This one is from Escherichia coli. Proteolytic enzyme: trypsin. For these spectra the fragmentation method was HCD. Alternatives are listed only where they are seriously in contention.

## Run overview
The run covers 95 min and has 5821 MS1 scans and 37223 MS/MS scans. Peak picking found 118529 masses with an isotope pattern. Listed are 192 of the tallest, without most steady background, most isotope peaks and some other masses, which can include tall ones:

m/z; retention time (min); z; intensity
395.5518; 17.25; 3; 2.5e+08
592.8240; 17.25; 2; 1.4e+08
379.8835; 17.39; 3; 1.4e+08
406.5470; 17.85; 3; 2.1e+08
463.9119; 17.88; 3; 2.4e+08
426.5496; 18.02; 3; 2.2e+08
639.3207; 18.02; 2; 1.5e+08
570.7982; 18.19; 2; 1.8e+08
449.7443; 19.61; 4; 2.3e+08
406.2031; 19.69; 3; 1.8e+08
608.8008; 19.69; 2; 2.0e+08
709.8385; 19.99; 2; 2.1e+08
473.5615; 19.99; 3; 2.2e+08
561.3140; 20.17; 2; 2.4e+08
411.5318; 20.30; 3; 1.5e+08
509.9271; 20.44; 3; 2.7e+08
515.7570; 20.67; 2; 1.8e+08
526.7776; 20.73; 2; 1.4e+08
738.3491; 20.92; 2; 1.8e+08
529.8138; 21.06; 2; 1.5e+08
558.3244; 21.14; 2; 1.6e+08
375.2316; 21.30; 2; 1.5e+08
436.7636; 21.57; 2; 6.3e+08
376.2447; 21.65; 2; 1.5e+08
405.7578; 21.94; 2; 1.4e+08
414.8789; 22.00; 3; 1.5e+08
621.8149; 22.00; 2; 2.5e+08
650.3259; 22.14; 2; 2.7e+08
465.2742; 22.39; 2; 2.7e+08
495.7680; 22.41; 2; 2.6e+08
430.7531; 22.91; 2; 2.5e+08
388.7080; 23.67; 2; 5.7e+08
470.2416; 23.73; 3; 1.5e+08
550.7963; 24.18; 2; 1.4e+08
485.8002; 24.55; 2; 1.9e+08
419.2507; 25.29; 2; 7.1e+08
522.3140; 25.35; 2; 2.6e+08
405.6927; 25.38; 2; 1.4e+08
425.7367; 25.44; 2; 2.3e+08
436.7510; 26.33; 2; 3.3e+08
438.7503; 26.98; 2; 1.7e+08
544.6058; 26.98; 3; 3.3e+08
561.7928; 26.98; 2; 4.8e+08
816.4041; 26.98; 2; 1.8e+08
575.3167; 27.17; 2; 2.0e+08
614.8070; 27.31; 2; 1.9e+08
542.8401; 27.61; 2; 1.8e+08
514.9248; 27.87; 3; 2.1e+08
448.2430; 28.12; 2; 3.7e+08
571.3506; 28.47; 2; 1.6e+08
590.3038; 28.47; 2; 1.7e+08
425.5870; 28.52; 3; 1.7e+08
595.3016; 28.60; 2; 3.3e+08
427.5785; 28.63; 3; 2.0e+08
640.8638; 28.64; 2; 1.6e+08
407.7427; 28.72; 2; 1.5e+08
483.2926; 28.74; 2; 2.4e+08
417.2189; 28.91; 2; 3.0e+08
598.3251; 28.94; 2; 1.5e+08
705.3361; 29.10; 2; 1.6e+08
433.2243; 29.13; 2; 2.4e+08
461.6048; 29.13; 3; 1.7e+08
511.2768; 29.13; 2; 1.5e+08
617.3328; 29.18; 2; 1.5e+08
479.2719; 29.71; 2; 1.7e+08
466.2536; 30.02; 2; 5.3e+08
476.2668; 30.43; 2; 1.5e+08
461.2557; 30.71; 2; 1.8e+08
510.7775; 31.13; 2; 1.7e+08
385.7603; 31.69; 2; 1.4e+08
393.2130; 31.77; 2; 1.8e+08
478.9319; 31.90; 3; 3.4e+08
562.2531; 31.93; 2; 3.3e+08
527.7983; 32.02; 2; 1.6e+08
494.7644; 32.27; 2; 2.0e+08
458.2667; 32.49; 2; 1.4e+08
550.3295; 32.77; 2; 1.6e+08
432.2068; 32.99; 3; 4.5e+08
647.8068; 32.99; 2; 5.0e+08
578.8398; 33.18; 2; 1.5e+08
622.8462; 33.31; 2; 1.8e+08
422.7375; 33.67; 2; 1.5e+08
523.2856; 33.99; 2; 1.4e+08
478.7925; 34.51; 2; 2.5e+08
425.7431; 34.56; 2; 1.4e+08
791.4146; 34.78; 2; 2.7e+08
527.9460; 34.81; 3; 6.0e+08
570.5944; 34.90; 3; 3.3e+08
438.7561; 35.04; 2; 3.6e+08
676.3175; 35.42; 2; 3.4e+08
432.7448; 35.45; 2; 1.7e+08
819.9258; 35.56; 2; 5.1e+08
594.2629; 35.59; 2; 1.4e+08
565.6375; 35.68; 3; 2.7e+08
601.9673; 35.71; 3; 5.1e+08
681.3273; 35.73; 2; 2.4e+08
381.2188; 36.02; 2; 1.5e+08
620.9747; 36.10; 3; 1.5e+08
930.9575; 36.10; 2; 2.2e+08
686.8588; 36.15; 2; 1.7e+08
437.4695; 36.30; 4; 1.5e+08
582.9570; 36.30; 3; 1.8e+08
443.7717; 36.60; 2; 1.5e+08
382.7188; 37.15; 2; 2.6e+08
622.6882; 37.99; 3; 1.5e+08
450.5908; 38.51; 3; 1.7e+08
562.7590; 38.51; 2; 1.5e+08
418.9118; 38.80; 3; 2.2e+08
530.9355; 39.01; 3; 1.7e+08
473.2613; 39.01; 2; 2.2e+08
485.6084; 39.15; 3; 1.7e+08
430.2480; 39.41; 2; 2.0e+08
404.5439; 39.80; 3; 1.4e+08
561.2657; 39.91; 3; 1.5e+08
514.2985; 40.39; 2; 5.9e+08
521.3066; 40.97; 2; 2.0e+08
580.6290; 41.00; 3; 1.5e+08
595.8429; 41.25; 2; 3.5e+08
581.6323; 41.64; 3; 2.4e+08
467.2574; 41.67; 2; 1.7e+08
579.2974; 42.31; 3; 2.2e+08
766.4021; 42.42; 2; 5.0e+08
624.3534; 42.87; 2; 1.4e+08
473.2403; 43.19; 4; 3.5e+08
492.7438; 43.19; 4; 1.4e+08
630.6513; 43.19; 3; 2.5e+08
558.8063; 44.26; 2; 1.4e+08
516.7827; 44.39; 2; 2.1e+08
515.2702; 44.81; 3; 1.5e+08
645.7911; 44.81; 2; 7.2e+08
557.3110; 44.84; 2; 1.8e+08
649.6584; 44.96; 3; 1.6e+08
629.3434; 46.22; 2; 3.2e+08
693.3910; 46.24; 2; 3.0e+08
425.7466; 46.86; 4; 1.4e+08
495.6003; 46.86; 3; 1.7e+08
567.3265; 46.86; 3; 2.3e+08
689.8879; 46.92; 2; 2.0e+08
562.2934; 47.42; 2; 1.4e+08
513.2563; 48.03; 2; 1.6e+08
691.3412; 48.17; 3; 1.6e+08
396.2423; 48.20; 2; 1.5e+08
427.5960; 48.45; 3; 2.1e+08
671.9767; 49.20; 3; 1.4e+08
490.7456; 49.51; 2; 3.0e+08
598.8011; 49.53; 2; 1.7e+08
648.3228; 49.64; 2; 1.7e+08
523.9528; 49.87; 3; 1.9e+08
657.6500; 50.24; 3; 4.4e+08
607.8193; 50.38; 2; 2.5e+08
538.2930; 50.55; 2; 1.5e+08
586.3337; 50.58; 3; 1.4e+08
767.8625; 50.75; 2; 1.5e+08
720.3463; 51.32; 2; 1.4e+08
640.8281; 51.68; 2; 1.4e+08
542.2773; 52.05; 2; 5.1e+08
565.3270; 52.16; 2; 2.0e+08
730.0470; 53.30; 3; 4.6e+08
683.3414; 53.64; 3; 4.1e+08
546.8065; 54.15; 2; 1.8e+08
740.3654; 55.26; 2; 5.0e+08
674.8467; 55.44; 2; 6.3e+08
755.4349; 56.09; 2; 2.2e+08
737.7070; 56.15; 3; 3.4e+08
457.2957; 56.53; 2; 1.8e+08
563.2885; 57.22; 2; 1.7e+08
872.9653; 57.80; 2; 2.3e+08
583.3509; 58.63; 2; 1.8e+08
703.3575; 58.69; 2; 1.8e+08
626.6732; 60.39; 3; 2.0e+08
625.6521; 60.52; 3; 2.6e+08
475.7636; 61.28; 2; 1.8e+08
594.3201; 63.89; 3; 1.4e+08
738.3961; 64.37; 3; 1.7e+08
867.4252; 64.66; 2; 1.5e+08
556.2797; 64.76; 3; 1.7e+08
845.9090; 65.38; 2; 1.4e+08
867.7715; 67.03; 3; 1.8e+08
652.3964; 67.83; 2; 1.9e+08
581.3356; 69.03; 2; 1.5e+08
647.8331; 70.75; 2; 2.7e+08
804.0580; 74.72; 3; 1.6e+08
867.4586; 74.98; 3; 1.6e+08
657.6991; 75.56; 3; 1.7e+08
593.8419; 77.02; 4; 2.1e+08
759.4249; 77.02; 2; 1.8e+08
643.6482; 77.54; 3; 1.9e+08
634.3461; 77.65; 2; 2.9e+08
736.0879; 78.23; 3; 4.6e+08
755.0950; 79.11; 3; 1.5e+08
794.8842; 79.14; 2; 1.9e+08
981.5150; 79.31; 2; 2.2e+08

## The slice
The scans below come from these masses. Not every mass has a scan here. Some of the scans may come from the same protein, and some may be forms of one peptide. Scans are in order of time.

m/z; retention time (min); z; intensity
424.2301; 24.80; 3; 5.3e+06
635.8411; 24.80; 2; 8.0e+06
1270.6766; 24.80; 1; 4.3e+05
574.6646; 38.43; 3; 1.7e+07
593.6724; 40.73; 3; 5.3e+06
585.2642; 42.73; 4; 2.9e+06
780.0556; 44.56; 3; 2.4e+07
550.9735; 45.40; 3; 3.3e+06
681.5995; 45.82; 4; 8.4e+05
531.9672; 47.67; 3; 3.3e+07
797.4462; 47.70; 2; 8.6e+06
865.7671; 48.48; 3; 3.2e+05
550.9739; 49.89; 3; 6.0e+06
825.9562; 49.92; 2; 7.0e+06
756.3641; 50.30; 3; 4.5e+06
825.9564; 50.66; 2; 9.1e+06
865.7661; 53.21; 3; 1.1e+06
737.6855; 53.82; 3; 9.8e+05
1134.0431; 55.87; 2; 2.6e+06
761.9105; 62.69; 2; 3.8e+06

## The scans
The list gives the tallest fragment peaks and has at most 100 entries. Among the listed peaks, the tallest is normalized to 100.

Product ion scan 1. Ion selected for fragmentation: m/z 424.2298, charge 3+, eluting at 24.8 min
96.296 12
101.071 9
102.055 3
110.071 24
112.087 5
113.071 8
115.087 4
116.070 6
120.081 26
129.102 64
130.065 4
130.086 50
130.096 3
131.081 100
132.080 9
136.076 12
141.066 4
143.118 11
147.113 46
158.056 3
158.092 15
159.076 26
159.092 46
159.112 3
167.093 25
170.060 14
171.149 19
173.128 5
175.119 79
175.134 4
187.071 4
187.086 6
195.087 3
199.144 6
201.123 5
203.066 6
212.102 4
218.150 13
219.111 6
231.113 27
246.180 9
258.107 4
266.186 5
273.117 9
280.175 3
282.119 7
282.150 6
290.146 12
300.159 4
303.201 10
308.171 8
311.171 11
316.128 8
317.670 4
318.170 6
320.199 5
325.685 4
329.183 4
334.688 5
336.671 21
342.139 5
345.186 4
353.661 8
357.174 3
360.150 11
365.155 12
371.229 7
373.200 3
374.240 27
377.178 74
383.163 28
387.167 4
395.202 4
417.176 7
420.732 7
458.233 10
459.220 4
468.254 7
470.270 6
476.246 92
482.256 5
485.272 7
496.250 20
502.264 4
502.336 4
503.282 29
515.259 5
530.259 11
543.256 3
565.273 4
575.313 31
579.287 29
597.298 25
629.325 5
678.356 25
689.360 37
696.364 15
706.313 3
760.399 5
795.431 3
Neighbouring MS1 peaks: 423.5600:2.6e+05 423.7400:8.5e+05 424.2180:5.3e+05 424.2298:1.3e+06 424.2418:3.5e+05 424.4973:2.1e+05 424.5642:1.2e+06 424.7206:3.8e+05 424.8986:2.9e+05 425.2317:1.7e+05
Possible sequences:
1. [+57.0215]-TSHITVVVSDR [probable]
From: Large ribosomal subunit protein uL22 (rplV, P61177)
Peak assignments:
* 110.07 = Imm-H
* 112.09 = Imm-R-NH3
* 131.08 = a1
* 158.09 = y1-NH3
* 159.08 = b1
* 171.15 = VV-CO internal
* 173.13 = TV-CO internal
* 175.12 = y1
* 199.14 = VV internal
* 201.12 = TV internal
* 203.07 = SD internal
* 273.12 = y2-NH3
* 290.15 = y2
* 329.18 = y6-NH3^2+
* 360.15 = y3-NH3
* 365.16 = b3-H2O
* 377.18 = y3
* 383.16 = b3
* 458.23 = y4-H2O
* 459.22 = y4-NH3
* 468.25 = a4
* 476.25 = y4
* 496.25 = b4
* 575.31 = y5
* 579.29 = b5-H2O
* 597.30 = b5
* 678.36 = b6-H2O
* 696.36 = b6
* 795.43 = b7

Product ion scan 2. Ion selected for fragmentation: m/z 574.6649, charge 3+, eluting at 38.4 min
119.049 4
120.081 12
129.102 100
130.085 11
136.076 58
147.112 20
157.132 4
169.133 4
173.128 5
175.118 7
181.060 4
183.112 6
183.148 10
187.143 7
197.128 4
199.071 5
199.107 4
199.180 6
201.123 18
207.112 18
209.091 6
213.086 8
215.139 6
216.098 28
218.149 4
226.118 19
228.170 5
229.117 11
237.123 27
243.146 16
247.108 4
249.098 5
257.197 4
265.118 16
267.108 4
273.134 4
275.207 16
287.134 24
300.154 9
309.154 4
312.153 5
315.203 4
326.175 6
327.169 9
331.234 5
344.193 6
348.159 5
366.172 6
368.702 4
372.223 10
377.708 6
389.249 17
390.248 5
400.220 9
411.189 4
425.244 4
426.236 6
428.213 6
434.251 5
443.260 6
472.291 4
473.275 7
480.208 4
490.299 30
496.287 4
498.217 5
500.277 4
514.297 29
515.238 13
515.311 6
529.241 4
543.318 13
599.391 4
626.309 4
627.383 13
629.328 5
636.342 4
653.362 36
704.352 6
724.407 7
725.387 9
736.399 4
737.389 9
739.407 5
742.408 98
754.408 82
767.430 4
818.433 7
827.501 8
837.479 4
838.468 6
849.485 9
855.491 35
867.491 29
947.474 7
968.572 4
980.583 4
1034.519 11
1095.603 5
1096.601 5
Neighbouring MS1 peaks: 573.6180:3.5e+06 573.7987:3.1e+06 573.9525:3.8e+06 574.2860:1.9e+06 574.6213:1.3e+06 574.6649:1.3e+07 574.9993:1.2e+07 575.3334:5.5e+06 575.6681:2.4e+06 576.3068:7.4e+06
Possible sequences:
1. KVSQALDILTYTNKK [secure]
From: Large ribosomal subunit protein uL22 (rplV, P61177)
Peak assignments:
* 129.10 = y1-H2O
* 130.09 = y1-NH3
* 136.08 = Imm-Y
* 147.11 = y1
* 187.14 = LT-CO internal
* 197.13 = LT-H2O internal
* 201.12 = LD-CO internal
* 215.14 = LT internal
* 216.10 = SQ internal
* 228.17 = b2
* 229.12 = LD internal
* 237.12 = TY-CO internal
* 243.15 = NK internal
* 247.11 = TY-H2O internal
* 257.20 = y2-H2O
* 265.12 = TY internal
* 275.21 = y2
* 287.13 = SQA internal
* 300.15 = ALD internal
* 315.20 = b3
* 344.19 = TNK internal
* 368.70 = y6-H2O^2+
* 372.22 = y3-NH3
* 377.71 = y6^2+
* 389.25 = y3
* 400.22 = SQAL internal
* 426.24 = b4-NH3
* 428.21 = QALD internal
* 434.25 = y7^2+
* 443.26 = b4
* 472.29 = y4-H2O
* 473.28 = y4-NH3
* 480.21 = TYTN internal
* 490.30 = y4
* 496.29 = b5-H2O
* 514.30 = b5
* 599.39 = a6
* 627.38 = b6
* 653.36 = y5
* 725.39 = b7-NH3
* 736.40 = y6-H2O
* 742.41 = b7
* 754.41 = y6
* 827.50 = a8
* 837.48 = b8-H2O
* 838.47 = b8-NH3
* 849.49 = y7-H2O
* 855.49 = b8
* 867.49 = y7
* 968.57 = b9
* 980.58 = y8
* 1095.60 = y9
* 1096.60 = y9 iso1

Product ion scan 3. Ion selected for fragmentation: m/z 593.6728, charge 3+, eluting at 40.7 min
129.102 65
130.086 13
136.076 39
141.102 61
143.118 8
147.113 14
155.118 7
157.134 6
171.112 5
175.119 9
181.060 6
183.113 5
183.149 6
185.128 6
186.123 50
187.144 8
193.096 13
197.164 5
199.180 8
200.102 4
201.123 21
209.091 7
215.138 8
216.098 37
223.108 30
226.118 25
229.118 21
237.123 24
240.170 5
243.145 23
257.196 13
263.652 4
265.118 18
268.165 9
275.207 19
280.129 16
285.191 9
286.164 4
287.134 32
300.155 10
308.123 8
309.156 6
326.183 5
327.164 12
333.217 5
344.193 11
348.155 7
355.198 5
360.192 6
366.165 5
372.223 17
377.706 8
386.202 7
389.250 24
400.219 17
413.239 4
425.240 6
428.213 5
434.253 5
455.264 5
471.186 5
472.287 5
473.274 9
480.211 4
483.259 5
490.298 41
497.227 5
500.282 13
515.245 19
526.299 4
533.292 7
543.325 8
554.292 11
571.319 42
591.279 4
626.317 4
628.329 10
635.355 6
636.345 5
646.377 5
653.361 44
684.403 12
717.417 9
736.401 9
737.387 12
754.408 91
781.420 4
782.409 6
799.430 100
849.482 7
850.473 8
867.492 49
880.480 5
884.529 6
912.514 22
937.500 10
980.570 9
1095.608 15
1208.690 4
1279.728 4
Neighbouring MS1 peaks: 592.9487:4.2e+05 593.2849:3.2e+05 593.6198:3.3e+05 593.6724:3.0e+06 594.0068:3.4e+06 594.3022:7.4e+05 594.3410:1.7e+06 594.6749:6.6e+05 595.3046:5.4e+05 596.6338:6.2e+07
Relative to scan 2, the neutral mass is about 57.02 Da heavier. The peaks in common include that scan's y4, y5, y6, y6^2+, y7, y7^2+, y8 and y9. Shifted by that mass: scan 2's b2 to 285.19, b3 to 372.22, b4 to 500.28, b5 to 571.32, b6 to 684.40.
Possible sequences:
1. [+57.0215]-KVSQALDILTYTNKK [probable]
From: Large ribosomal subunit protein uL22 (rplV, P61177)
Peak assignments:
* 129.10 = y1-H2O
* 130.09 = y1-NH3
* 136.08 = Imm-Y
* 147.11 = y1
* 157.13 = AL-CO internal
* 185.13 = AL internal
* 186.12 = b1
* 187.14 = LT-CO internal
* 200.10 = QA internal
* 201.12 = LD-CO internal
* 215.14 = LT internal
* 216.10 = SQ internal
* 229.12 = LD internal
* 237.12 = TY-CO internal
* 243.15 = NK internal
* 257.20 = a2
* 265.12 = TY internal
* 268.17 = b2-NH3
* 275.21 = y2
* 285.19 = b2
* 286.16 = b5^2+
* 287.13 = SQA internal
* 300.16 = ALD internal
* 326.18 = TNK-H2O internal
* 344.19 = TNK internal
* 348.16 = TYT-H2O internal
* 355.20 = b3-NH3
* 366.17 = TYT internal
* 372.22 = b3
* 377.71 = y6^2+
* 386.20 = VSQA internal
* 389.25 = y3
* 400.22 = b7^2+
* 413.24 = ALDI internal
* 425.24 = y7-H2O^2+
* 428.21 = QALD internal
* 434.25 = y7^2+
* 472.29 = y4-H2O
* 473.27 = y4-NH3
* 480.21 = TYTN internal
* 483.26 = b4-NH3
* 490.30 = y4
* 500.28 = b4
* 543.33 = a5
* 554.29 = b5-NH3
* 571.32 = b5
* 635.36 = y5-H2O
* 653.36 = y5
* 684.40 = b6
* 736.40 = y6-H2O
* 737.39 = y6-NH3
* 754.41 = y6
* 781.42 = b7-H2O
* 782.41 = b7-NH3
* 799.43 = b7
* 849.48 = y7-H2O
* 850.47 = y7-NH3
* 867.49 = y7
* 912.51 = b8
* 980.57 = y8
* 1095.61 = y9
* 1208.69 = y10
* 1279.73 = y11

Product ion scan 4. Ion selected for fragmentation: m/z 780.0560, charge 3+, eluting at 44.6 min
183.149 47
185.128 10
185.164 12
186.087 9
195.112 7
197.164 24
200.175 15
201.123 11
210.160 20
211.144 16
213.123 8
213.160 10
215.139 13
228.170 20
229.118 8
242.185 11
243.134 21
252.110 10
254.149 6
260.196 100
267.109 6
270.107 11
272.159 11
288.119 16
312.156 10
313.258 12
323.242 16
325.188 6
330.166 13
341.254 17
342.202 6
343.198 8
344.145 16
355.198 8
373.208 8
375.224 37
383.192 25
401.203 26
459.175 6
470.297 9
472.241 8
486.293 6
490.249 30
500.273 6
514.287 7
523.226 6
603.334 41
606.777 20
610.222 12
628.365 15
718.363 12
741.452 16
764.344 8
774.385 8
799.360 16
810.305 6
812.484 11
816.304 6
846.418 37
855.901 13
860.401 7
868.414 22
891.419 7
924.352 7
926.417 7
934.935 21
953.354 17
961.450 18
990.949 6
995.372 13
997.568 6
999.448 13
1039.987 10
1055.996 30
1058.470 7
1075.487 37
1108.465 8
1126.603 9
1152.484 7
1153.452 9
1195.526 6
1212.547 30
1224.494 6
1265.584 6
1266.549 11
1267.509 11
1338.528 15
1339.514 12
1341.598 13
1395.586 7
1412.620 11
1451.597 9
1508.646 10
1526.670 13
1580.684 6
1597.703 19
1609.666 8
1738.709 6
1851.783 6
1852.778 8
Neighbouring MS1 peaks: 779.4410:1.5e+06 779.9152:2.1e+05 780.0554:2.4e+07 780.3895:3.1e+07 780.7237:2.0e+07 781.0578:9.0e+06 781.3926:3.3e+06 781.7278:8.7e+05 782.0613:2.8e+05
Possible sequences:
1. KVLESAIANAEHNDGADIDDLK [secure]
From: Large ribosomal subunit protein uL22 (rplV, P61177)
Peak assignments:
* 185.13 = AI internal
* 185.16 = VL-CO internal
* 186.09 = AN internal
* 200.18 = a2
* 201.12 = DI-CO internal
* 210.16 = b2-H2O
* 211.14 = b2-NH3
* 213.16 = VL internal
* 215.14 = LE-CO internal
* 228.17 = b2
* 229.12 = DI internal
* 242.19 = y2-H2O
* 243.13 = LE internal
* 252.11 = HN internal
* 254.15 = SAI-H2O internal
* 260.20 = y2
* 267.11 = EH internal
* 270.11 = ESA-H2O internal
* 272.16 = SAI internal
* 288.12 = ESA internal
* 312.16 = LES-H2O internal
* 313.26 = a3
* 323.24 = b3-H2O
* 330.17 = LES internal
* 341.25 = b3
* 342.20 = VLE internal
* 343.20 = SAIA internal
* 344.15 = DID internal
* 375.22 = y3
* 401.20 = LESA internal
* 470.30 = b4
* 472.24 = y4-H2O
* 490.25 = y4
* 603.33 = y5
* 606.78 = y11^2+
* 628.37 = b6
* 718.36 = y6
* 741.45 = b7
* 774.39 = p-NH3^3+
* 799.36 = y15^2+
* 812.48 = b8
* 846.42 = y8
* 855.90 = y16^2+
* 868.41 = b17^2+
* 891.42 = y17^2+
* 926.42 = y18-NH3^2+
* 934.94 = y18^2+
* 961.45 = y9
* 990.95 = y19-NH3^2+
* 997.57 = b10
* 999.45 = y19^2+
* 1039.99 = b20^2+
* 1056.00 = y20^2+
* 1058.47 = y10-NH3
* 1075.49 = y10
* 1126.60 = b11
* 1195.53 = y11-NH3
* 1212.55 = y11
* 1341.60 = y12
* 1395.59 = y13-NH3
* 1412.62 = y13
* 1508.65 = y14-H2O
* 1526.67 = y14
* 1580.68 = y15-NH3
* 1597.70 = y15

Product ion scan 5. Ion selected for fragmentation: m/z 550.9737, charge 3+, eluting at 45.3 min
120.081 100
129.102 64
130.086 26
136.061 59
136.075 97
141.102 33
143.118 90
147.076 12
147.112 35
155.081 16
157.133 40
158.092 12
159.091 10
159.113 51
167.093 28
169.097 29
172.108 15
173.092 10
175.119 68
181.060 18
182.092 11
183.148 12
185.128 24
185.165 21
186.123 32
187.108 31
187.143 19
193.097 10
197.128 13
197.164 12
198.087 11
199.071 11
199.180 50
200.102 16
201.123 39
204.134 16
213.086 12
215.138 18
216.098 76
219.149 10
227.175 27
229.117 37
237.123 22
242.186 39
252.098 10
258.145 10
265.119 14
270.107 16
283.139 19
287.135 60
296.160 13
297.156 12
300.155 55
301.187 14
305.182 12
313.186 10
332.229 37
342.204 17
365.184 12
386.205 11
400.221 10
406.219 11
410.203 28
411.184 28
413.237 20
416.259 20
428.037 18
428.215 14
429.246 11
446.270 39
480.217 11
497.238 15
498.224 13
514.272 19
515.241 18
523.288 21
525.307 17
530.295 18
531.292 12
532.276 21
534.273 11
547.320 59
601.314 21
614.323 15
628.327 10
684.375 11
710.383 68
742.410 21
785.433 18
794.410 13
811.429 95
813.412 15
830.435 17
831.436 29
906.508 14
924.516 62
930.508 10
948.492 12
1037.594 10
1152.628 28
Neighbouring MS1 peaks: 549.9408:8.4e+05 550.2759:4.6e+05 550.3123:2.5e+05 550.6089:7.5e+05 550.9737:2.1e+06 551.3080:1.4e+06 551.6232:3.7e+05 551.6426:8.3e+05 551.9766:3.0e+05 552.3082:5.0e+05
Possible sequences:
1. VSQALDILTYTNK[+57.0215]K [favoured]
From: Large ribosomal subunit protein uL22 (rplV, P61177), if the peptide is right
Peak assignments:
* 129.10 = y1-H2O
* 130.09 = y1-NH3
* 136.08 = Imm-Y
* 147.11 = y1
* 159.11 = a2
* 169.10 = b2-H2O
* 187.11 = b2
* 287.14 = SQA internal
* 297.16 = b3-H2O
* 300.16 = ALD internal
* 313.19 = QAL internal
* 332.23 = y2
* 342.20 = LDI internal
* 386.21 = b4
* 400.22 = SQAL internal
* 406.22 = y6^2+
* 413.24 = ALDI internal
* 428.22 = QALD internal
* 429.25 = y3-NH3
* 446.27 = y3
* 530.30 = y4-NH3
* 547.32 = y4
* 614.32 = b6
* 710.38 = y5
* 794.41 = y6-NH3
* 811.43 = y6
* 906.51 = y7-H2O
* 924.52 = y7
* 1037.59 = y8
* 1152.63 = y9

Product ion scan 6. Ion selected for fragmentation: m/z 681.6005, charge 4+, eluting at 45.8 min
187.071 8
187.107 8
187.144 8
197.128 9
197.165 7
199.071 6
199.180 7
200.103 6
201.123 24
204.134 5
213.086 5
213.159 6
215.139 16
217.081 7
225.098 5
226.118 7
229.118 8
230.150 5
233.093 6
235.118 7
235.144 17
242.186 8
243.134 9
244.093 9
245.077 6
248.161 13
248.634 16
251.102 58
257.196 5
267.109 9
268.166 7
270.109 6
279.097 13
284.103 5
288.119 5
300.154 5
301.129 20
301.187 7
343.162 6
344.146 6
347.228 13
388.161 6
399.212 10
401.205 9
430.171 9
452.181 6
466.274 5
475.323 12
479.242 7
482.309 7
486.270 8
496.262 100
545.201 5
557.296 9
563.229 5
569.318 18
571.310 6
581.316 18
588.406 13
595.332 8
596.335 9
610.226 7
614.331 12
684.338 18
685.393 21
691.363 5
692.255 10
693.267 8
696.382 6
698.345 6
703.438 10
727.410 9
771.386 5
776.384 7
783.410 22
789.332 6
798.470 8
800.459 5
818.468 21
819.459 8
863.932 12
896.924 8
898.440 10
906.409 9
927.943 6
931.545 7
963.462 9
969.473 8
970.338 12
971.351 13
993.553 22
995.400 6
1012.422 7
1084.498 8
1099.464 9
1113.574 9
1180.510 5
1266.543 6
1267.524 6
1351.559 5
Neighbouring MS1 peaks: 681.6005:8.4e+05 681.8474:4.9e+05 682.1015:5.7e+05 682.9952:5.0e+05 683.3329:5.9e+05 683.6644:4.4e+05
Possible sequences:
1. [+57.0215]-KVLESAIANAEHNDGADIDDLKVTK [outside chance]
2. K[+57.0215]VLESAIANAEHNDGADIDDLKVTK [outside chance]
Positional isomers that this scan does not fully resolve.
From: Large ribosomal subunit protein uL22 (rplV, P61177), if the peptide is right
Peak assignments (best match):
* 230.15 = y2-H2O
* 248.16 = y2
* 257.20 = a2
* 268.17 = b2-NH3
* 347.23 = y3
* 466.27 = y8^2+
* 475.32 = y4
* 588.41 = y5
* 596.34 = b5-H2O
* 685.39 = b6
* 703.44 = y6
* 798.47 = b7
* 818.47 = y7
* 896.92 = b17^2+
* 927.94 = y17^2+
* 931.55 = y8
* 963.46 = y18^2+

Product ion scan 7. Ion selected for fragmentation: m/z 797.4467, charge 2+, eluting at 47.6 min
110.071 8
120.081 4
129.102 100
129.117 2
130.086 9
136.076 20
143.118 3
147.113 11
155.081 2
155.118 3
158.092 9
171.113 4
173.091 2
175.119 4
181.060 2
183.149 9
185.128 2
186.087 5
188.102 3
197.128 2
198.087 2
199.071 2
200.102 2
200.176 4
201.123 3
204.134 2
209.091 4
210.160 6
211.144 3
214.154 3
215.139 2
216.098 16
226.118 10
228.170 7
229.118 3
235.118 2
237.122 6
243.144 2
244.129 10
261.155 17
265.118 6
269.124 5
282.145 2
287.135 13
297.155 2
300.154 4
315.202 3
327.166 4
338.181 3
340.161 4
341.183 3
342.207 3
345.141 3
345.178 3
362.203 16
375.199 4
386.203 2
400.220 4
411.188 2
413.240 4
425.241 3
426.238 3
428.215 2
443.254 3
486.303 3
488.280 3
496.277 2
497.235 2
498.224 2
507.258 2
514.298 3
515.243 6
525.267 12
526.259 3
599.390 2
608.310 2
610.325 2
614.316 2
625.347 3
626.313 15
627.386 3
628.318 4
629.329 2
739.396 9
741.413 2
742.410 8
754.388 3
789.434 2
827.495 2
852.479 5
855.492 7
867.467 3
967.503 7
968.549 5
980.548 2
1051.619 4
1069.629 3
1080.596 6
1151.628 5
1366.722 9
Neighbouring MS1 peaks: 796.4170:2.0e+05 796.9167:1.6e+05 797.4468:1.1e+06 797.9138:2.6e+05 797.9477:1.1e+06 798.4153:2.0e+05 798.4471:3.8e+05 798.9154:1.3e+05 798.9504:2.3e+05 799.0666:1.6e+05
Against scan 2, the neutral mass is about 128.09 Da lighter. Recurring here: scan 2's b2, b3, b5, b6, b7, b8 and y1. Shifted by that mass: scan 2's y3 to 261.16 (y2 here), y4 to 362.20 (y3 here), y5 to 525.27 (y4 here), y6 to 626.31 (y5 here), y7 to 739.40 (y6 here).
Possible sequences:
1. KVSQALDILTYTNK [secure]
From: Large ribosomal subunit protein uL22 (rplV, P61177)
Peak assignments:
* 129.10 = y1-H2O
* 130.09 = y1-NH3
* 136.08 = Imm-Y
* 147.11 = y1
* 200.18 = a2
* 210.16 = b2-H2O
* 211.14 = b2-NH3
* 228.17 = b2
* 243.14 = y2-H2O
* 244.13 = y2-NH3
* 261.16 = y2
* 269.12 = SQA-H2O internal
* 287.14 = SQA internal
* 300.15 = ALD internal
* 315.20 = b3
* 345.18 = y3-NH3
* 362.20 = y3
* 386.20 = VSQA internal
* 400.22 = SQAL internal
* 413.24 = ALDI internal
* 426.24 = b4-NH3
* 428.22 = QALD internal
* 486.30 = a5
* 507.26 = y4-H2O
* 514.30 = b5
* 525.27 = y4
* 599.39 = a6
* 626.31 = y5
* 627.39 = b6
* 739.40 = y6
* 742.41 = b7
* 827.50 = a8
* 852.48 = y7
* 855.49 = b8
* 967.50 = y8
* 1051.62 = b10-H2O
* 1069.63 = b10
* 1080.60 = y9
* 1151.63 = y10
* 1366.72 = y12

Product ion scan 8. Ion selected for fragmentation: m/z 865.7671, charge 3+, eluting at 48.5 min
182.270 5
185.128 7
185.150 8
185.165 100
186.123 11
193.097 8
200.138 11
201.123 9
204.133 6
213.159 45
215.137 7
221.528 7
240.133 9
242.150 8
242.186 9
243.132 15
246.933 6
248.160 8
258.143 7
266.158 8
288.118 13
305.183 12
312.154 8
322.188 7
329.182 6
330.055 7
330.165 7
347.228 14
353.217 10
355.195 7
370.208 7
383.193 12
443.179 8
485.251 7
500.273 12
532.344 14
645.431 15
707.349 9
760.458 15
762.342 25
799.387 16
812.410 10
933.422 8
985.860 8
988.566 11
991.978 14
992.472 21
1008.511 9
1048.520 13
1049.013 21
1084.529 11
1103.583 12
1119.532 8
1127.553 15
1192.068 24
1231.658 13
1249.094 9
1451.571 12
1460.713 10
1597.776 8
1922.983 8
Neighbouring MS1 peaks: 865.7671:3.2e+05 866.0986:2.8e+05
Possible sequences:
1. VLESAIANAEHNDGADIDDLK[+57.0215]VTK [favoured]
2. VLESAIANAEHNDGADIDDLKVTK[+57.0215] [outside chance]
Positional isomers that this scan does not fully resolve.
From: Large ribosomal subunit protein uL22 (rplV, P61177), if the peptide is right
Peak assignments (best match):
* 185.13 = AI internal
* 185.17 = a2
* 201.12 = VT internal
* 213.16 = b2
* 215.14 = LE-CO internal
* 243.13 = LE internal
* 248.16 = y2
* 288.12 = ESA internal
* 312.15 = LES-H2O internal
* 330.17 = LES internal
* 347.23 = y3
* 370.21 = AIAN internal
* 500.27 = b5
* 532.34 = y4
* 645.43 = y5
* 760.46 = y6
* 799.39 = y14^2+
* 988.57 = y8
* 991.98 = y18^2+
* 992.47 = y18^2+ iso1
* 1048.52 = y19^2+
* 1049.01 = y19^2+ iso1
* 1103.58 = y9
* 1127.55 = y21^2+
* 1192.07 = y22^2+
* 1231.66 = y11
* 1460.71 = y13
* 1597.78 = y14

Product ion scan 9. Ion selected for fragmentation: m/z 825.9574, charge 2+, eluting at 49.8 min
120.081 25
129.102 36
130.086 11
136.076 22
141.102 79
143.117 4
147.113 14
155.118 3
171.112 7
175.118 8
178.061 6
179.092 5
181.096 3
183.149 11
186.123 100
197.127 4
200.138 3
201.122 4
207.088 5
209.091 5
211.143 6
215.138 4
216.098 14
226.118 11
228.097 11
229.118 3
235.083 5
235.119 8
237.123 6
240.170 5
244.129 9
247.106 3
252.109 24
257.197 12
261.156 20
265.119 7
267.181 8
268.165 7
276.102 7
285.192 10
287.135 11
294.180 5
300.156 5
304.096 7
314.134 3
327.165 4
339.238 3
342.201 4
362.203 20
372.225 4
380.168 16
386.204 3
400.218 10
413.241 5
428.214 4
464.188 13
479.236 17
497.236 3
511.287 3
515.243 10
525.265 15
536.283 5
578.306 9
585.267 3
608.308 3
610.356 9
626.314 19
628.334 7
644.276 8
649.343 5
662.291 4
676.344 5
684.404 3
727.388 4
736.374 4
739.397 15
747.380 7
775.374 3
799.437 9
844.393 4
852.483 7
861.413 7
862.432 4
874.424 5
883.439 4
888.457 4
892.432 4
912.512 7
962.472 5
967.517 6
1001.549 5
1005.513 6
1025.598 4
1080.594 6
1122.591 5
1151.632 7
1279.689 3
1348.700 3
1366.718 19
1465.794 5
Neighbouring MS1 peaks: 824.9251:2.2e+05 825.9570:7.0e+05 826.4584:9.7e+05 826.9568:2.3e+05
Compared with scan 7, the neutral mass is about 57.02 Da heavier. Shared peaks include scan 7's y4, y5, y6, y7, y8, y9, y10 and y12. Moved by the same mass: scan 7's b2 to 285.19, b3 to 372.23, b6 to 684.40, b7 to 799.44, b8 to 912.51.
Possible sequences:
1. [+57.0215]-KVSQALDILTYTNK [favoured]
2. K[+57.0215]VSQALDILTYTNK [outside chance]
Positional isomers that this scan does not fully resolve.
From: Large ribosomal subunit protein uL22 (rplV, P61177)
Peak assignments (best match):
* 129.10 = y1-H2O
* 130.09 = y1-NH3
* 136.08 = Imm-Y
* 147.11 = y1
* 186.12 = b1
* 197.13 = LT-H2O internal
* 201.12 = LD-CO internal
* 215.14 = LT internal
* 216.10 = SQ internal
* 229.12 = LD internal
* 237.12 = TY-CO internal
* 244.13 = y2-NH3
* 247.11 = TY-H2O internal
* 257.20 = a2
* 261.16 = y2
* 265.12 = TY internal
* 267.18 = b2-H2O
* 268.17 = b2-NH3
* 285.19 = b2
* 287.14 = SQA internal
* 300.16 = ALD internal
* 342.20 = LDI internal
* 362.20 = y3
* 372.23 = b3
* 386.20 = VSQA internal
* 400.22 = b7^2+
* 413.24 = ALDI internal
* 428.21 = QALD internal
* 525.27 = y4
* 608.31 = y5-H2O
* 626.31 = y5
* 684.40 = b6
* 739.40 = y6
* 799.44 = b7
* 852.48 = y7
* 912.51 = b8
* 967.52 = y8
* 1025.60 = b9
* 1080.59 = y9
* 1151.63 = y10
* 1279.69 = y11
* 1348.70 = y12-H2O
* 1366.72 = y12
* 1465.79 = y13

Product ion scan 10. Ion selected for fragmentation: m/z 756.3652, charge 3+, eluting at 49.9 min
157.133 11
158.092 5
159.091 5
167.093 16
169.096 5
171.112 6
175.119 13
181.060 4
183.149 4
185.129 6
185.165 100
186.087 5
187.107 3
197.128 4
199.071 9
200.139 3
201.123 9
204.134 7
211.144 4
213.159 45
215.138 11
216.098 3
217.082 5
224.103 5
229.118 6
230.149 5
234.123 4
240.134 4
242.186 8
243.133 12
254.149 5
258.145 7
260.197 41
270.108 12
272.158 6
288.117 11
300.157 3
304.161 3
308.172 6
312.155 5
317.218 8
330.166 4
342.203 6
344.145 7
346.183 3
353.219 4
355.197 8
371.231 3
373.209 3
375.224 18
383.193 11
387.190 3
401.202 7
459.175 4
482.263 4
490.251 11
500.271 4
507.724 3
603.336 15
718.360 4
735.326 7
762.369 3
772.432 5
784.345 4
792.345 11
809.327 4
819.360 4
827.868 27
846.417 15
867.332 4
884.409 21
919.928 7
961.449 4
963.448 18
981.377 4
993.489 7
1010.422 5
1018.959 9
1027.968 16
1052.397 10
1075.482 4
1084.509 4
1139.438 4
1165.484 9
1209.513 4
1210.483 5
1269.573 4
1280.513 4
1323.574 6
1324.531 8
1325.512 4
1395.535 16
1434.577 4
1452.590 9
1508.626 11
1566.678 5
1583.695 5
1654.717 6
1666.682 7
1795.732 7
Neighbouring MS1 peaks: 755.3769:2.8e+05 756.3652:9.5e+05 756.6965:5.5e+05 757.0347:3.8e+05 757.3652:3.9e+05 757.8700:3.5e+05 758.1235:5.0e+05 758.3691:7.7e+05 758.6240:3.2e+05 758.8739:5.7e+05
Compared with scan 4, this peptide measures about 71.07 Da lighter. Shared peaks include scan 4's y2, y3, y4, y5, y6, y8, y9 and y10.
Possible sequences:
1. VLESAIANAEH[+57.0215]NDGADIDDLK [probable]
From: Large ribosomal subunit protein uL22 (rplV, P61177)
Peak assignments:
* 157.13 = AI-CO internal
* 158.09 = AN-CO internal
* 185.13 = AI internal
* 185.17 = a2
* 186.09 = AN internal
* 199.07 = ES-H2O internal
* 201.12 = DI-CO internal
* 213.16 = b2
* 215.14 = LE-CO internal
* 217.08 = ES internal
* 229.12 = DI internal
* 242.19 = y2-H2O
* 243.13 = LE internal
* 254.15 = SAI-H2O internal
* 260.20 = y2
* 270.11 = ESA-H2O internal
* 272.16 = SAI internal
* 288.12 = ESA internal
* 300.16 = ADI internal
* 312.16 = LES-H2O internal
* 330.17 = LES internal
* 342.20 = b3
* 344.15 = DID internal
* 375.22 = y3
* 401.20 = LESA internal
* 459.18 = DIDD internal
* 482.26 = b5-H2O
* 490.25 = y4
* 500.27 = b5
* 603.34 = y5
* 718.36 = y6
* 735.33 = y13^2+
* 792.35 = y14^2+
* 819.36 = y15-NH3^2+
* 827.87 = y15^2+
* 846.42 = y8
* 884.41 = y16^2+
* 919.93 = y17^2+
* 961.45 = y9
* 963.45 = y18^2+
* 1018.96 = y19-H2O^2+
* 1027.97 = y19^2+
* 1075.48 = y10
* 1084.51 = y20^2+
* 1269.57 = y11
* 1566.68 = y14-NH3
* 1583.70 = y14
* 1654.72 = y15

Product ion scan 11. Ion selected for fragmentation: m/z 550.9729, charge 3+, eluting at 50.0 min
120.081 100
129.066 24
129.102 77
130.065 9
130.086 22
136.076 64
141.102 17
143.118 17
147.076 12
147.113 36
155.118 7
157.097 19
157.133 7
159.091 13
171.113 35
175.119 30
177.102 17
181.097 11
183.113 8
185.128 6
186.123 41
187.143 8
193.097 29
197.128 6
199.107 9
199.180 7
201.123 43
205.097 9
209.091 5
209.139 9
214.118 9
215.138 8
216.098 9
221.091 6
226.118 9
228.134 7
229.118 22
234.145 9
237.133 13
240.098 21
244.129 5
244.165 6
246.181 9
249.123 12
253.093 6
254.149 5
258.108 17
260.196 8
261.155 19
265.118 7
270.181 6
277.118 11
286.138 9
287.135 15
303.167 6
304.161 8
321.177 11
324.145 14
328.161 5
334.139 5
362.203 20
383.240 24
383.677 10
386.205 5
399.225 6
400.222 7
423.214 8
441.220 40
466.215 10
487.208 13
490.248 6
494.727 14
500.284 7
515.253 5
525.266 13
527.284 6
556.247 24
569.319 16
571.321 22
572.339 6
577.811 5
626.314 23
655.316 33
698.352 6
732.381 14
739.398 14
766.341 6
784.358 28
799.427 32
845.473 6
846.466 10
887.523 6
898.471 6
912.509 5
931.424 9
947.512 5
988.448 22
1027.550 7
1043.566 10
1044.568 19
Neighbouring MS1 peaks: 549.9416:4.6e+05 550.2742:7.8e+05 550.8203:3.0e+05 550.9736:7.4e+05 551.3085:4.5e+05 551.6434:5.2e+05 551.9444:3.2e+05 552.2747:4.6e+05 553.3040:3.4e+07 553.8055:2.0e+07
Compared with scan 7, the neutral mass is about 57.02 Da heavier. Shared peaks include that scan's y1, y2, y3, y4, y5 and y6. Shifted by that mass: scan 7's b5 to 571.32, b7 to 799.43, b8 to 912.51.
Possible sequences:
1. [+57.0215]-KVSQALDILTYTNK [favoured]
2. K[+57.0215]VSQALDILTYTNK [outside chance]
Positional isomers that this scan does not fully resolve.
From: Large ribosomal subunit protein uL22 (rplV, P61177)
Peak assignments (best match):
* 129.10 = y1-H2O
* 130.09 = y1-NH3
* 136.08 = Imm-Y
* 147.11 = y1
* 186.12 = b1
* 244.13 = y2-NH3
* 261.16 = y2
* 287.14 = SQA internal
* 362.20 = y3
* 386.21 = VSQA internal
* 400.22 = b7^2+
* 500.28 = b4
* 525.27 = y4
* 571.32 = b5
* 626.31 = y5
* 739.40 = y6
* 799.43 = b7
* 912.51 = b8

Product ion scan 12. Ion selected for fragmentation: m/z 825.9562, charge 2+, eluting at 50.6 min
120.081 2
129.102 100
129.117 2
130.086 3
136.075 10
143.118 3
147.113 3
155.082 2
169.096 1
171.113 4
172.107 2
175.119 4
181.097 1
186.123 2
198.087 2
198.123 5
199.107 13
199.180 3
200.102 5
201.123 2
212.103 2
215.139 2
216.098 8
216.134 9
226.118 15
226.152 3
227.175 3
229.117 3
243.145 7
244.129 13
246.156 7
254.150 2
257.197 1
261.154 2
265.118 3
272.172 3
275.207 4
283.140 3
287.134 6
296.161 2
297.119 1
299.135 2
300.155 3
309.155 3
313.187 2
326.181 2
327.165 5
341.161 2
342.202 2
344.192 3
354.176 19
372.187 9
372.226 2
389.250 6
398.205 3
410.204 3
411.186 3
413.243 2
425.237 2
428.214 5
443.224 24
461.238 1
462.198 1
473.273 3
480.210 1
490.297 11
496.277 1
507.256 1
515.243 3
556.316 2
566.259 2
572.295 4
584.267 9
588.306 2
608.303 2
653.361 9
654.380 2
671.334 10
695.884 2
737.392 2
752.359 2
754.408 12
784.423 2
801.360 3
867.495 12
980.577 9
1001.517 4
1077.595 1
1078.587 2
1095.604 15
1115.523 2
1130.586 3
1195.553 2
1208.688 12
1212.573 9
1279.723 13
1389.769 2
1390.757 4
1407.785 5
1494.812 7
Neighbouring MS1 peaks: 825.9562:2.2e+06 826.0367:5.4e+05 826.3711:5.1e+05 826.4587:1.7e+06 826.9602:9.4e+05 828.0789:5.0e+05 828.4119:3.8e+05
Relative to scan 2, this peptide measures about 71.08 Da lighter. Shared peaks include that scan's y2, y3, y4, y5, y6, y7, y8 and y9. Shifted by that mass: scan 2's b3 to 244.13 (b2 here), b4 to 372.19 (b3 here), b5 to 443.22 (b4 here), b7 to 671.33 (b6 here), b8 to 784.42 (b7 here).
Possible sequences:
1. [+57.0215]-VSQALDILTYTNKK [probable]
From: Large ribosomal subunit protein uL22 (rplV, P61177)
Peak assignments:
* 129.10 = a1
* 130.09 = y1-NH3
* 136.08 = Imm-Y
* 147.11 = y1
* 172.11 = QA-CO internal
* 198.09 = SQ-H2O internal
* 199.18 = IL-CO internal
* 200.10 = QA internal
* 201.12 = LD-CO internal
* 215.14 = LT internal
* 216.10 = SQ internal
* 216.13 = a2
* 226.12 = b2-H2O
* 227.18 = IL internal
* 229.12 = LD internal
* 243.15 = NK internal
* 244.13 = b2
* 257.20 = y2-H2O
* 265.12 = TY internal
* 275.21 = y2
* 287.13 = SQA internal
* 300.16 = ALD internal
* 313.19 = QAL internal
* 342.20 = LDI internal
* 344.19 = a3
* 354.18 = b3-H2O
* 372.19 = b3
* 372.23 = y3-NH3
* 389.25 = y3
* 428.21 = QALD internal
* 443.22 = b4
* 473.27 = y4-NH3
* 480.21 = TYTN internal
* 490.30 = y4
* 507.26 = YTNK internal
* 653.36 = y5
* 671.33 = b6
* 695.88 = y12-NH3^2+
* 754.41 = y6
* 784.42 = b7
* 867.50 = y7
* 980.58 = y8
* 1077.60 = y9-H2O
* 1078.59 = y9-NH3
* 1095.60 = y9
* 1208.69 = y10
* 1279.72 = y11
* 1389.77 = y12-H2O
* 1390.76 = y12-NH3
* 1407.79 = y12
* 1494.81 = y13

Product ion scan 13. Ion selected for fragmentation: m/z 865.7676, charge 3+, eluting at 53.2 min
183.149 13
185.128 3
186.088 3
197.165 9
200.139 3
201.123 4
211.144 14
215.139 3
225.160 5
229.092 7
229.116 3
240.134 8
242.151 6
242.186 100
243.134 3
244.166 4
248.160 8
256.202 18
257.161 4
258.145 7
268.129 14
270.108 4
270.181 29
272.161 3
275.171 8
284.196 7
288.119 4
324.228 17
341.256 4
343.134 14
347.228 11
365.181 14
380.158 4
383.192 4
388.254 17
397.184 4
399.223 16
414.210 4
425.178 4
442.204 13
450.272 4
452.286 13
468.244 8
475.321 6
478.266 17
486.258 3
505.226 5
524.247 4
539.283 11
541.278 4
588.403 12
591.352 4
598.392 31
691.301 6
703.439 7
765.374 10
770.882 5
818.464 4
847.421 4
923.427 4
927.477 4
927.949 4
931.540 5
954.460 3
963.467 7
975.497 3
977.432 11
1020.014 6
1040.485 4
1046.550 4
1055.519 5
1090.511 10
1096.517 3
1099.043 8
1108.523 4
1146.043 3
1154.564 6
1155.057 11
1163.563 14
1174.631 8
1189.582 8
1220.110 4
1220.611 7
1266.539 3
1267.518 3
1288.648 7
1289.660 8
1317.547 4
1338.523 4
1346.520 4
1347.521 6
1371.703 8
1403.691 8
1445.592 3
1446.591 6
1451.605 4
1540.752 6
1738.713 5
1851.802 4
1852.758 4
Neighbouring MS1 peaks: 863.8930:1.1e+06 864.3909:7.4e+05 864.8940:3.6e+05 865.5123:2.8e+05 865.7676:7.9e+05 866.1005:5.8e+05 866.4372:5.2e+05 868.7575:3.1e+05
Relative to scan 10, the neutral mass is about 328.21 Da heavier. Shifted by that mass: that scan's y2 to 588.40 (y5 here), y3 to 703.44 (y6 here), y4 to 818.46 (y7 here), y5 to 931.54 (y8 here), y8 to 1174.63 (y11 here).
Possible sequences:
1. [+57.0215]-VLESAIANAEHNDGADIDDLKVTK [probable]
From: Large ribosomal subunit protein uL22 (rplV, P61177)
Peak assignments:
* 185.13 = AI internal
* 186.09 = AN internal
* 201.12 = VT internal
* 215.14 = LE-CO internal
* 229.12 = DI internal
* 242.19 = a2
* 243.13 = LE internal
* 248.16 = y2
* 270.11 = ESA-H2O internal
* 270.18 = b2
* 272.16 = SAI internal
* 288.12 = ESA internal
* 341.26 = LKV internal
* 347.23 = y3
* 399.22 = b3
* 468.24 = b4-H2O
* 475.32 = y4
* 486.26 = b4
* 539.28 = b5-H2O
* 588.40 = y5
* 703.44 = y6
* 770.88 = y14^2+
* 818.46 = y7
* 927.95 = y17^2+
* 931.54 = y8
* 954.46 = y18-H2O^2+
* 963.47 = y18^2+
* 1020.01 = y19^2+
* 1055.52 = b10
* 1090.51 = y21-NH3^2+
* 1099.04 = y21^2+
* 1154.56 = y22-H2O^2+
* 1155.06 = y22-NH3^2+
* 1163.56 = y22^2+
* 1174.63 = y11
* 1220.11 = y23^2+
* 1220.61 = y23^2+ iso1
* 1288.65 = b12-H2O
* 1289.66 = y12
* 1403.69 = y13
* 1540.75 = y14

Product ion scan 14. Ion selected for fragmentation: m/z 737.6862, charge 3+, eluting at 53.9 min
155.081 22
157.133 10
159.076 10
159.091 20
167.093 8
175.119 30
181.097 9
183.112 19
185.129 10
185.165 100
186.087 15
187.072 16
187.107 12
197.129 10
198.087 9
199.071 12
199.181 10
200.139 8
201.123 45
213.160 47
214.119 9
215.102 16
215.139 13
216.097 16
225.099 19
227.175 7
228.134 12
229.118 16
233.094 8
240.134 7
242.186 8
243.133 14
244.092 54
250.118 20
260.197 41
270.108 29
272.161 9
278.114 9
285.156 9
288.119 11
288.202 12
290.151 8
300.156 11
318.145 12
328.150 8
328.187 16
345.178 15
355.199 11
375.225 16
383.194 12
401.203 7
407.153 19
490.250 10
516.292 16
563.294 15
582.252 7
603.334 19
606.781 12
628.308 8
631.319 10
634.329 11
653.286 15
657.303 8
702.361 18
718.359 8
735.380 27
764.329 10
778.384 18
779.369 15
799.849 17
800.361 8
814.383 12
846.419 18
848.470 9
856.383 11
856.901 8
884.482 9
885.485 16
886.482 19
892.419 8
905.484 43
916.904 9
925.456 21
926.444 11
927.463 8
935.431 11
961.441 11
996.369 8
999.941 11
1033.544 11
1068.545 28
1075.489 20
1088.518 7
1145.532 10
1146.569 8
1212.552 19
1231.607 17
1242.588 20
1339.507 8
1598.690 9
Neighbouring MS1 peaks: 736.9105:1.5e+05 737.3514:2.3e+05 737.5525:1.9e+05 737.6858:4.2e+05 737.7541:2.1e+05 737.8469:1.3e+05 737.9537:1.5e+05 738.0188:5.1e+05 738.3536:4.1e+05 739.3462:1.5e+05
Against scan 10, the neutral mass is about 56.04 Da lighter. Recurring here: that scan's y2, y3, y4, y5, y6, y8, y9 and y10. Shifted by that mass, divided by the ion's charge: that scan's y14^2+ to 764.33, y15 to 1598.69, y15^2+ to 799.85, y16^2+ to 856.38, y18^2+ to 935.43.
Possible sequences:
1. VLESAIAN[+0.9840]AEHNDGADIDDLK [probable]
From: Large ribosomal subunit protein uL22 (rplV, P61177)
Peak assignments:
* 185.17 = a2
* 213.16 = b2
* 242.19 = y2-H2O
* 244.09 = DGA internal
* 260.20 = y2
* 270.11 = ESA-H2O internal
* 272.16 = SAI internal
* 288.12 = ESA internal
* 300.16 = IAN[+0.9840] internal
* 375.23 = y3
* 401.20 = LESA internal
* 490.25 = y4
* 603.33 = y5
* 606.78 = y11^2+
* 718.36 = y6
* 764.33 = y14^2+
* 799.85 = y15^2+
* 846.42 = y8
* 856.38 = y16^2+
* 935.43 = y18^2+
* 961.44 = y9
* 999.94 = y19^2+
* 1075.49 = y10
* 1212.55 = y11
* 1598.69 = y15

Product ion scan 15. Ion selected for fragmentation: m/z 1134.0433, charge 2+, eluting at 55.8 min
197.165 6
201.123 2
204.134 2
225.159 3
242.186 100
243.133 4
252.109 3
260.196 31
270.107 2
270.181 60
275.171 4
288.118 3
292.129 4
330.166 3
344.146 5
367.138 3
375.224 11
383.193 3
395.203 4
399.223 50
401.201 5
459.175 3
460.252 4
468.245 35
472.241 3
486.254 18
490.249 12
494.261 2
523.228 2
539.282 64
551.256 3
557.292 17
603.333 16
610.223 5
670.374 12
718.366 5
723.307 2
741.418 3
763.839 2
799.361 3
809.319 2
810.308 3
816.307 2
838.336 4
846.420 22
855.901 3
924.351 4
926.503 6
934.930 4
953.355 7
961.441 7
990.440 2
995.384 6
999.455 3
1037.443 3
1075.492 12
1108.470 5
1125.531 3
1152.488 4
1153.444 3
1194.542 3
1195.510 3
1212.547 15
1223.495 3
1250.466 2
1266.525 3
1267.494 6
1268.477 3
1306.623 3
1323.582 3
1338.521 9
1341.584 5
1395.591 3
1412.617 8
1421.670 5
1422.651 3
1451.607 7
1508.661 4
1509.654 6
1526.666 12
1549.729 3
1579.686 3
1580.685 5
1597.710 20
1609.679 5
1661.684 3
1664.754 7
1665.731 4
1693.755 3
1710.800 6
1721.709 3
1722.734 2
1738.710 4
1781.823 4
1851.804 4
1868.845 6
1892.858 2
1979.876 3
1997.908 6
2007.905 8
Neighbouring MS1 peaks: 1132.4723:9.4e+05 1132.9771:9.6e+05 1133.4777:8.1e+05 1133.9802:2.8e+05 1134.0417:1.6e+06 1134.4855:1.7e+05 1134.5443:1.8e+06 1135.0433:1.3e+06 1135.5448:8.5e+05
The same neutral mass as scan 10, in a different charge state, but 6 min later. A modification may sit on another residue here, which would move the fragments between the two sites. Shared peaks include that scan's y2, y3, y4, y5, y6, y8, y9 and y10.
Possible sequences:
1. [+57.0215]-VLESAIANAEHNDGADIDDLK [favoured]
From: Large ribosomal subunit protein uL22 (rplV, P61177), if the peptide is right
Peak assignments:
* 242.19 = a2
* 243.13 = LE internal
* 252.11 = HN internal
* 260.20 = y2
* 270.11 = ESA-H2O internal
* 270.18 = b2
* 288.12 = ESA internal
* 330.17 = LES internal
* 344.15 = DID internal
* 367.14 = HND internal
* 375.22 = y3
* 399.22 = b3
* 401.20 = LESA internal
* 459.18 = DIDD internal
* 468.25 = b4-H2O
* 472.24 = y4-H2O
* 486.25 = b4
* 490.25 = y4
* 539.28 = b5-H2O
* 557.29 = b5
* 603.33 = y5
* 670.37 = b6
* 718.37 = y6
* 741.42 = b7
* 763.84 = y14^2+
* 799.36 = y15^2+
* 846.42 = y8
* 855.90 = y16^2+
* 926.50 = b9
* 934.93 = y18^2+
* 961.44 = y9
* 990.44 = y19-H2O^2+
* 999.46 = y19^2+
* 1075.49 = y10
* 1125.53 = p-NH3^2+
* 1194.54 = y11-H2O
* 1195.51 = y11-NH3
* 1212.55 = y11
* 1306.62 = b12
* 1323.58 = y12-H2O
* 1341.58 = y12
* 1395.59 = y13-NH3
* 1412.62 = y13
* 1421.67 = b13
* 1508.66 = y14-H2O
* 1509.65 = y14-NH3
* 1526.67 = y14
* 1549.73 = b15
* 1579.69 = y15-H2O
* 1580.69 = y15-NH3
* 1597.71 = y15
* 1664.75 = b16
* 1693.76 = y16-NH3
* 1710.80 = y16
* 1781.82 = y17
* 1851.80 = y18-NH3
* 1868.85 = y18
* 1892.86 = b18
* 1979.88 = y19-H2O
* 1997.91 = y19
* 2007.91 = b19

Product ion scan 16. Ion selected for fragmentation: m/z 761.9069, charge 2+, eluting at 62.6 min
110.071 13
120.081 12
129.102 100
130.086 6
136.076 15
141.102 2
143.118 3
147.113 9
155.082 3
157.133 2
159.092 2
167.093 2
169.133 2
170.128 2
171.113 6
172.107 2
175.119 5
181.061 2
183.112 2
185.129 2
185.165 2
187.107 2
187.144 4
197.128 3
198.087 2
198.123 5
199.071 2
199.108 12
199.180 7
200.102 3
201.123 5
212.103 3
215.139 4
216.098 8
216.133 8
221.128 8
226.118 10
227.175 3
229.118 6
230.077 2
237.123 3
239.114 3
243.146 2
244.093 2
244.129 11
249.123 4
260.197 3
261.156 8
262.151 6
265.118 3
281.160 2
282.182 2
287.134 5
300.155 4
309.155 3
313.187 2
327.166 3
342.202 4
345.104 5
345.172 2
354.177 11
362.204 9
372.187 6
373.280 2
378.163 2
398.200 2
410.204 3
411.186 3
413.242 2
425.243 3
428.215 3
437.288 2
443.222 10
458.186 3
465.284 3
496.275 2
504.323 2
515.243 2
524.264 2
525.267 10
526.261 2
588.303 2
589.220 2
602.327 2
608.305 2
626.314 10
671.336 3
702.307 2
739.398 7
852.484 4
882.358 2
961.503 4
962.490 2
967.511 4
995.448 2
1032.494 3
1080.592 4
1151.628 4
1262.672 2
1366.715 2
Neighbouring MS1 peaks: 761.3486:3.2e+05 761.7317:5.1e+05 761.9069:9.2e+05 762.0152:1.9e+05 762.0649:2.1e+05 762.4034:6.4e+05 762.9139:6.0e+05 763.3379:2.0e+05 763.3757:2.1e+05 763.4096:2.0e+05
Relative to scan 7, this peptide measures about 71.08 Da lighter. The peaks in common include that scan's y4, y5, y6, y7, y8, y9, y10 and y12. Shifted by that mass: scan 7's b3 to 244.13 (b2 here), b5 to 443.22 (b4 here), b7 to 671.34 (b6 here).
Possible sequences:
1. [+57.0215]-VSQALDILTYTNK [favoured]
From: Large ribosomal subunit protein uL22 (rplV, P61177), if the peptide is right
Peak assignments:
* 129.10 = a1
* 130.09 = y1-NH3
* 136.08 = Imm-Y
* 147.11 = y1
* 157.13 = AL-CO internal
* 172.11 = QA-CO internal
* 185.13 = AL internal
* 187.14 = LT-CO internal
* 197.13 = LT-H2O internal
* 198.09 = SQ-H2O internal
* 199.18 = IL-CO internal
* 200.10 = QA internal
* 201.12 = LD-CO internal
* 215.14 = LT internal
* 216.10 = SQ internal
* 216.13 = a2
* 226.12 = b2-H2O
* 227.18 = IL internal
* 229.12 = LD internal
* 237.12 = TY-CO internal
* 243.15 = y2-H2O
* 244.13 = b2
* 261.16 = y2
* 265.12 = TY internal
* 287.13 = SQA internal
* 300.16 = ALD internal
* 313.19 = QAL internal
* 342.20 = LDI internal
* 354.18 = b3-H2O
* 362.20 = y3
* 372.19 = b3
* 413.24 = ALDI internal
* 428.22 = QALD internal
* 443.22 = b4
* 525.27 = y4
* 608.31 = y5-H2O
* 626.31 = y5
* 671.34 = b6
* 739.40 = y6
* 852.48 = y7
* 967.51 = y8
* 1080.59 = y9
* 1151.63 = y10
* 1262.67 = b11
* 1366.72 = y12

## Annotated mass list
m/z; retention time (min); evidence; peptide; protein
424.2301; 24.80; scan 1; [+57.0215]-TSHITVVVSDR; rplV
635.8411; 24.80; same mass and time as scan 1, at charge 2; [+57.0215]-TSHITVVVSDR; rplV
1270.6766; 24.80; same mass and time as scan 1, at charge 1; [+57.0215]-TSHITVVVSDR; rplV
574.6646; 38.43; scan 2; KVSQALDILTYTNKK; rplV
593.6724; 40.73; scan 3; [+57.0215]-KVSQALDILTYTNKK; rplV
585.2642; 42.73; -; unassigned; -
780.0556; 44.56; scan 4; KVLESAIANAEHNDGADIDDLK; rplV
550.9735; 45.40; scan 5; VSQALDILTYTNK[+57.0215]K (uncertain); rplV, if the peptide is right
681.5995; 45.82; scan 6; [+57.0215]-KVLESAIANAEHNDGADIDDLKVTK (only a guess); rplV, if the peptide is right
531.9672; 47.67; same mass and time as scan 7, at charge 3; KVSQALDILTYTNK; rplV
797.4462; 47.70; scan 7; KVSQALDILTYTNK; rplV
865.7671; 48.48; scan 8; VLESAIANAEHNDGADIDDLK[+57.0215]VTK (uncertain); rplV, if the peptide is right
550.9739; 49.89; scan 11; [+57.0215]-KVSQALDILTYTNK (site uncertain); rplV
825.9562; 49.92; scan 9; [+57.0215]-KVSQALDILTYTNK (site uncertain); rplV
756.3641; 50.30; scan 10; VLESAIANAEH[+57.0215]NDGADIDDLK; rplV
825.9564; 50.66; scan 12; [+57.0215]-VSQALDILTYTNKK; rplV
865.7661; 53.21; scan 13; [+57.0215]-VLESAIANAEHNDGADIDDLKVTK; rplV
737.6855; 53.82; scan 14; VLESAIAN[+0.9840]AEHNDGADIDDLK; rplV
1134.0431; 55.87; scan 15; [+57.0215]-VLESAIANAEHNDGADIDDLK (uncertain); rplV, if the peptide is right
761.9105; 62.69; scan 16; [+57.0215]-VSQALDILTYTNK (uncertain); rplV, if the peptide is right

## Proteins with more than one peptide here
- Scans 1, 2, 3, 4, 7, 9, 10, 11, 12, 13 and 14: 7 peptides of Large ribosomal subunit protein uL22 (rplV, P61177). These scans cover residues 28-42, 49-73 and 100-110 of its 110 residues. Scans 5, 6, 8, 15 and 16 may belong here too.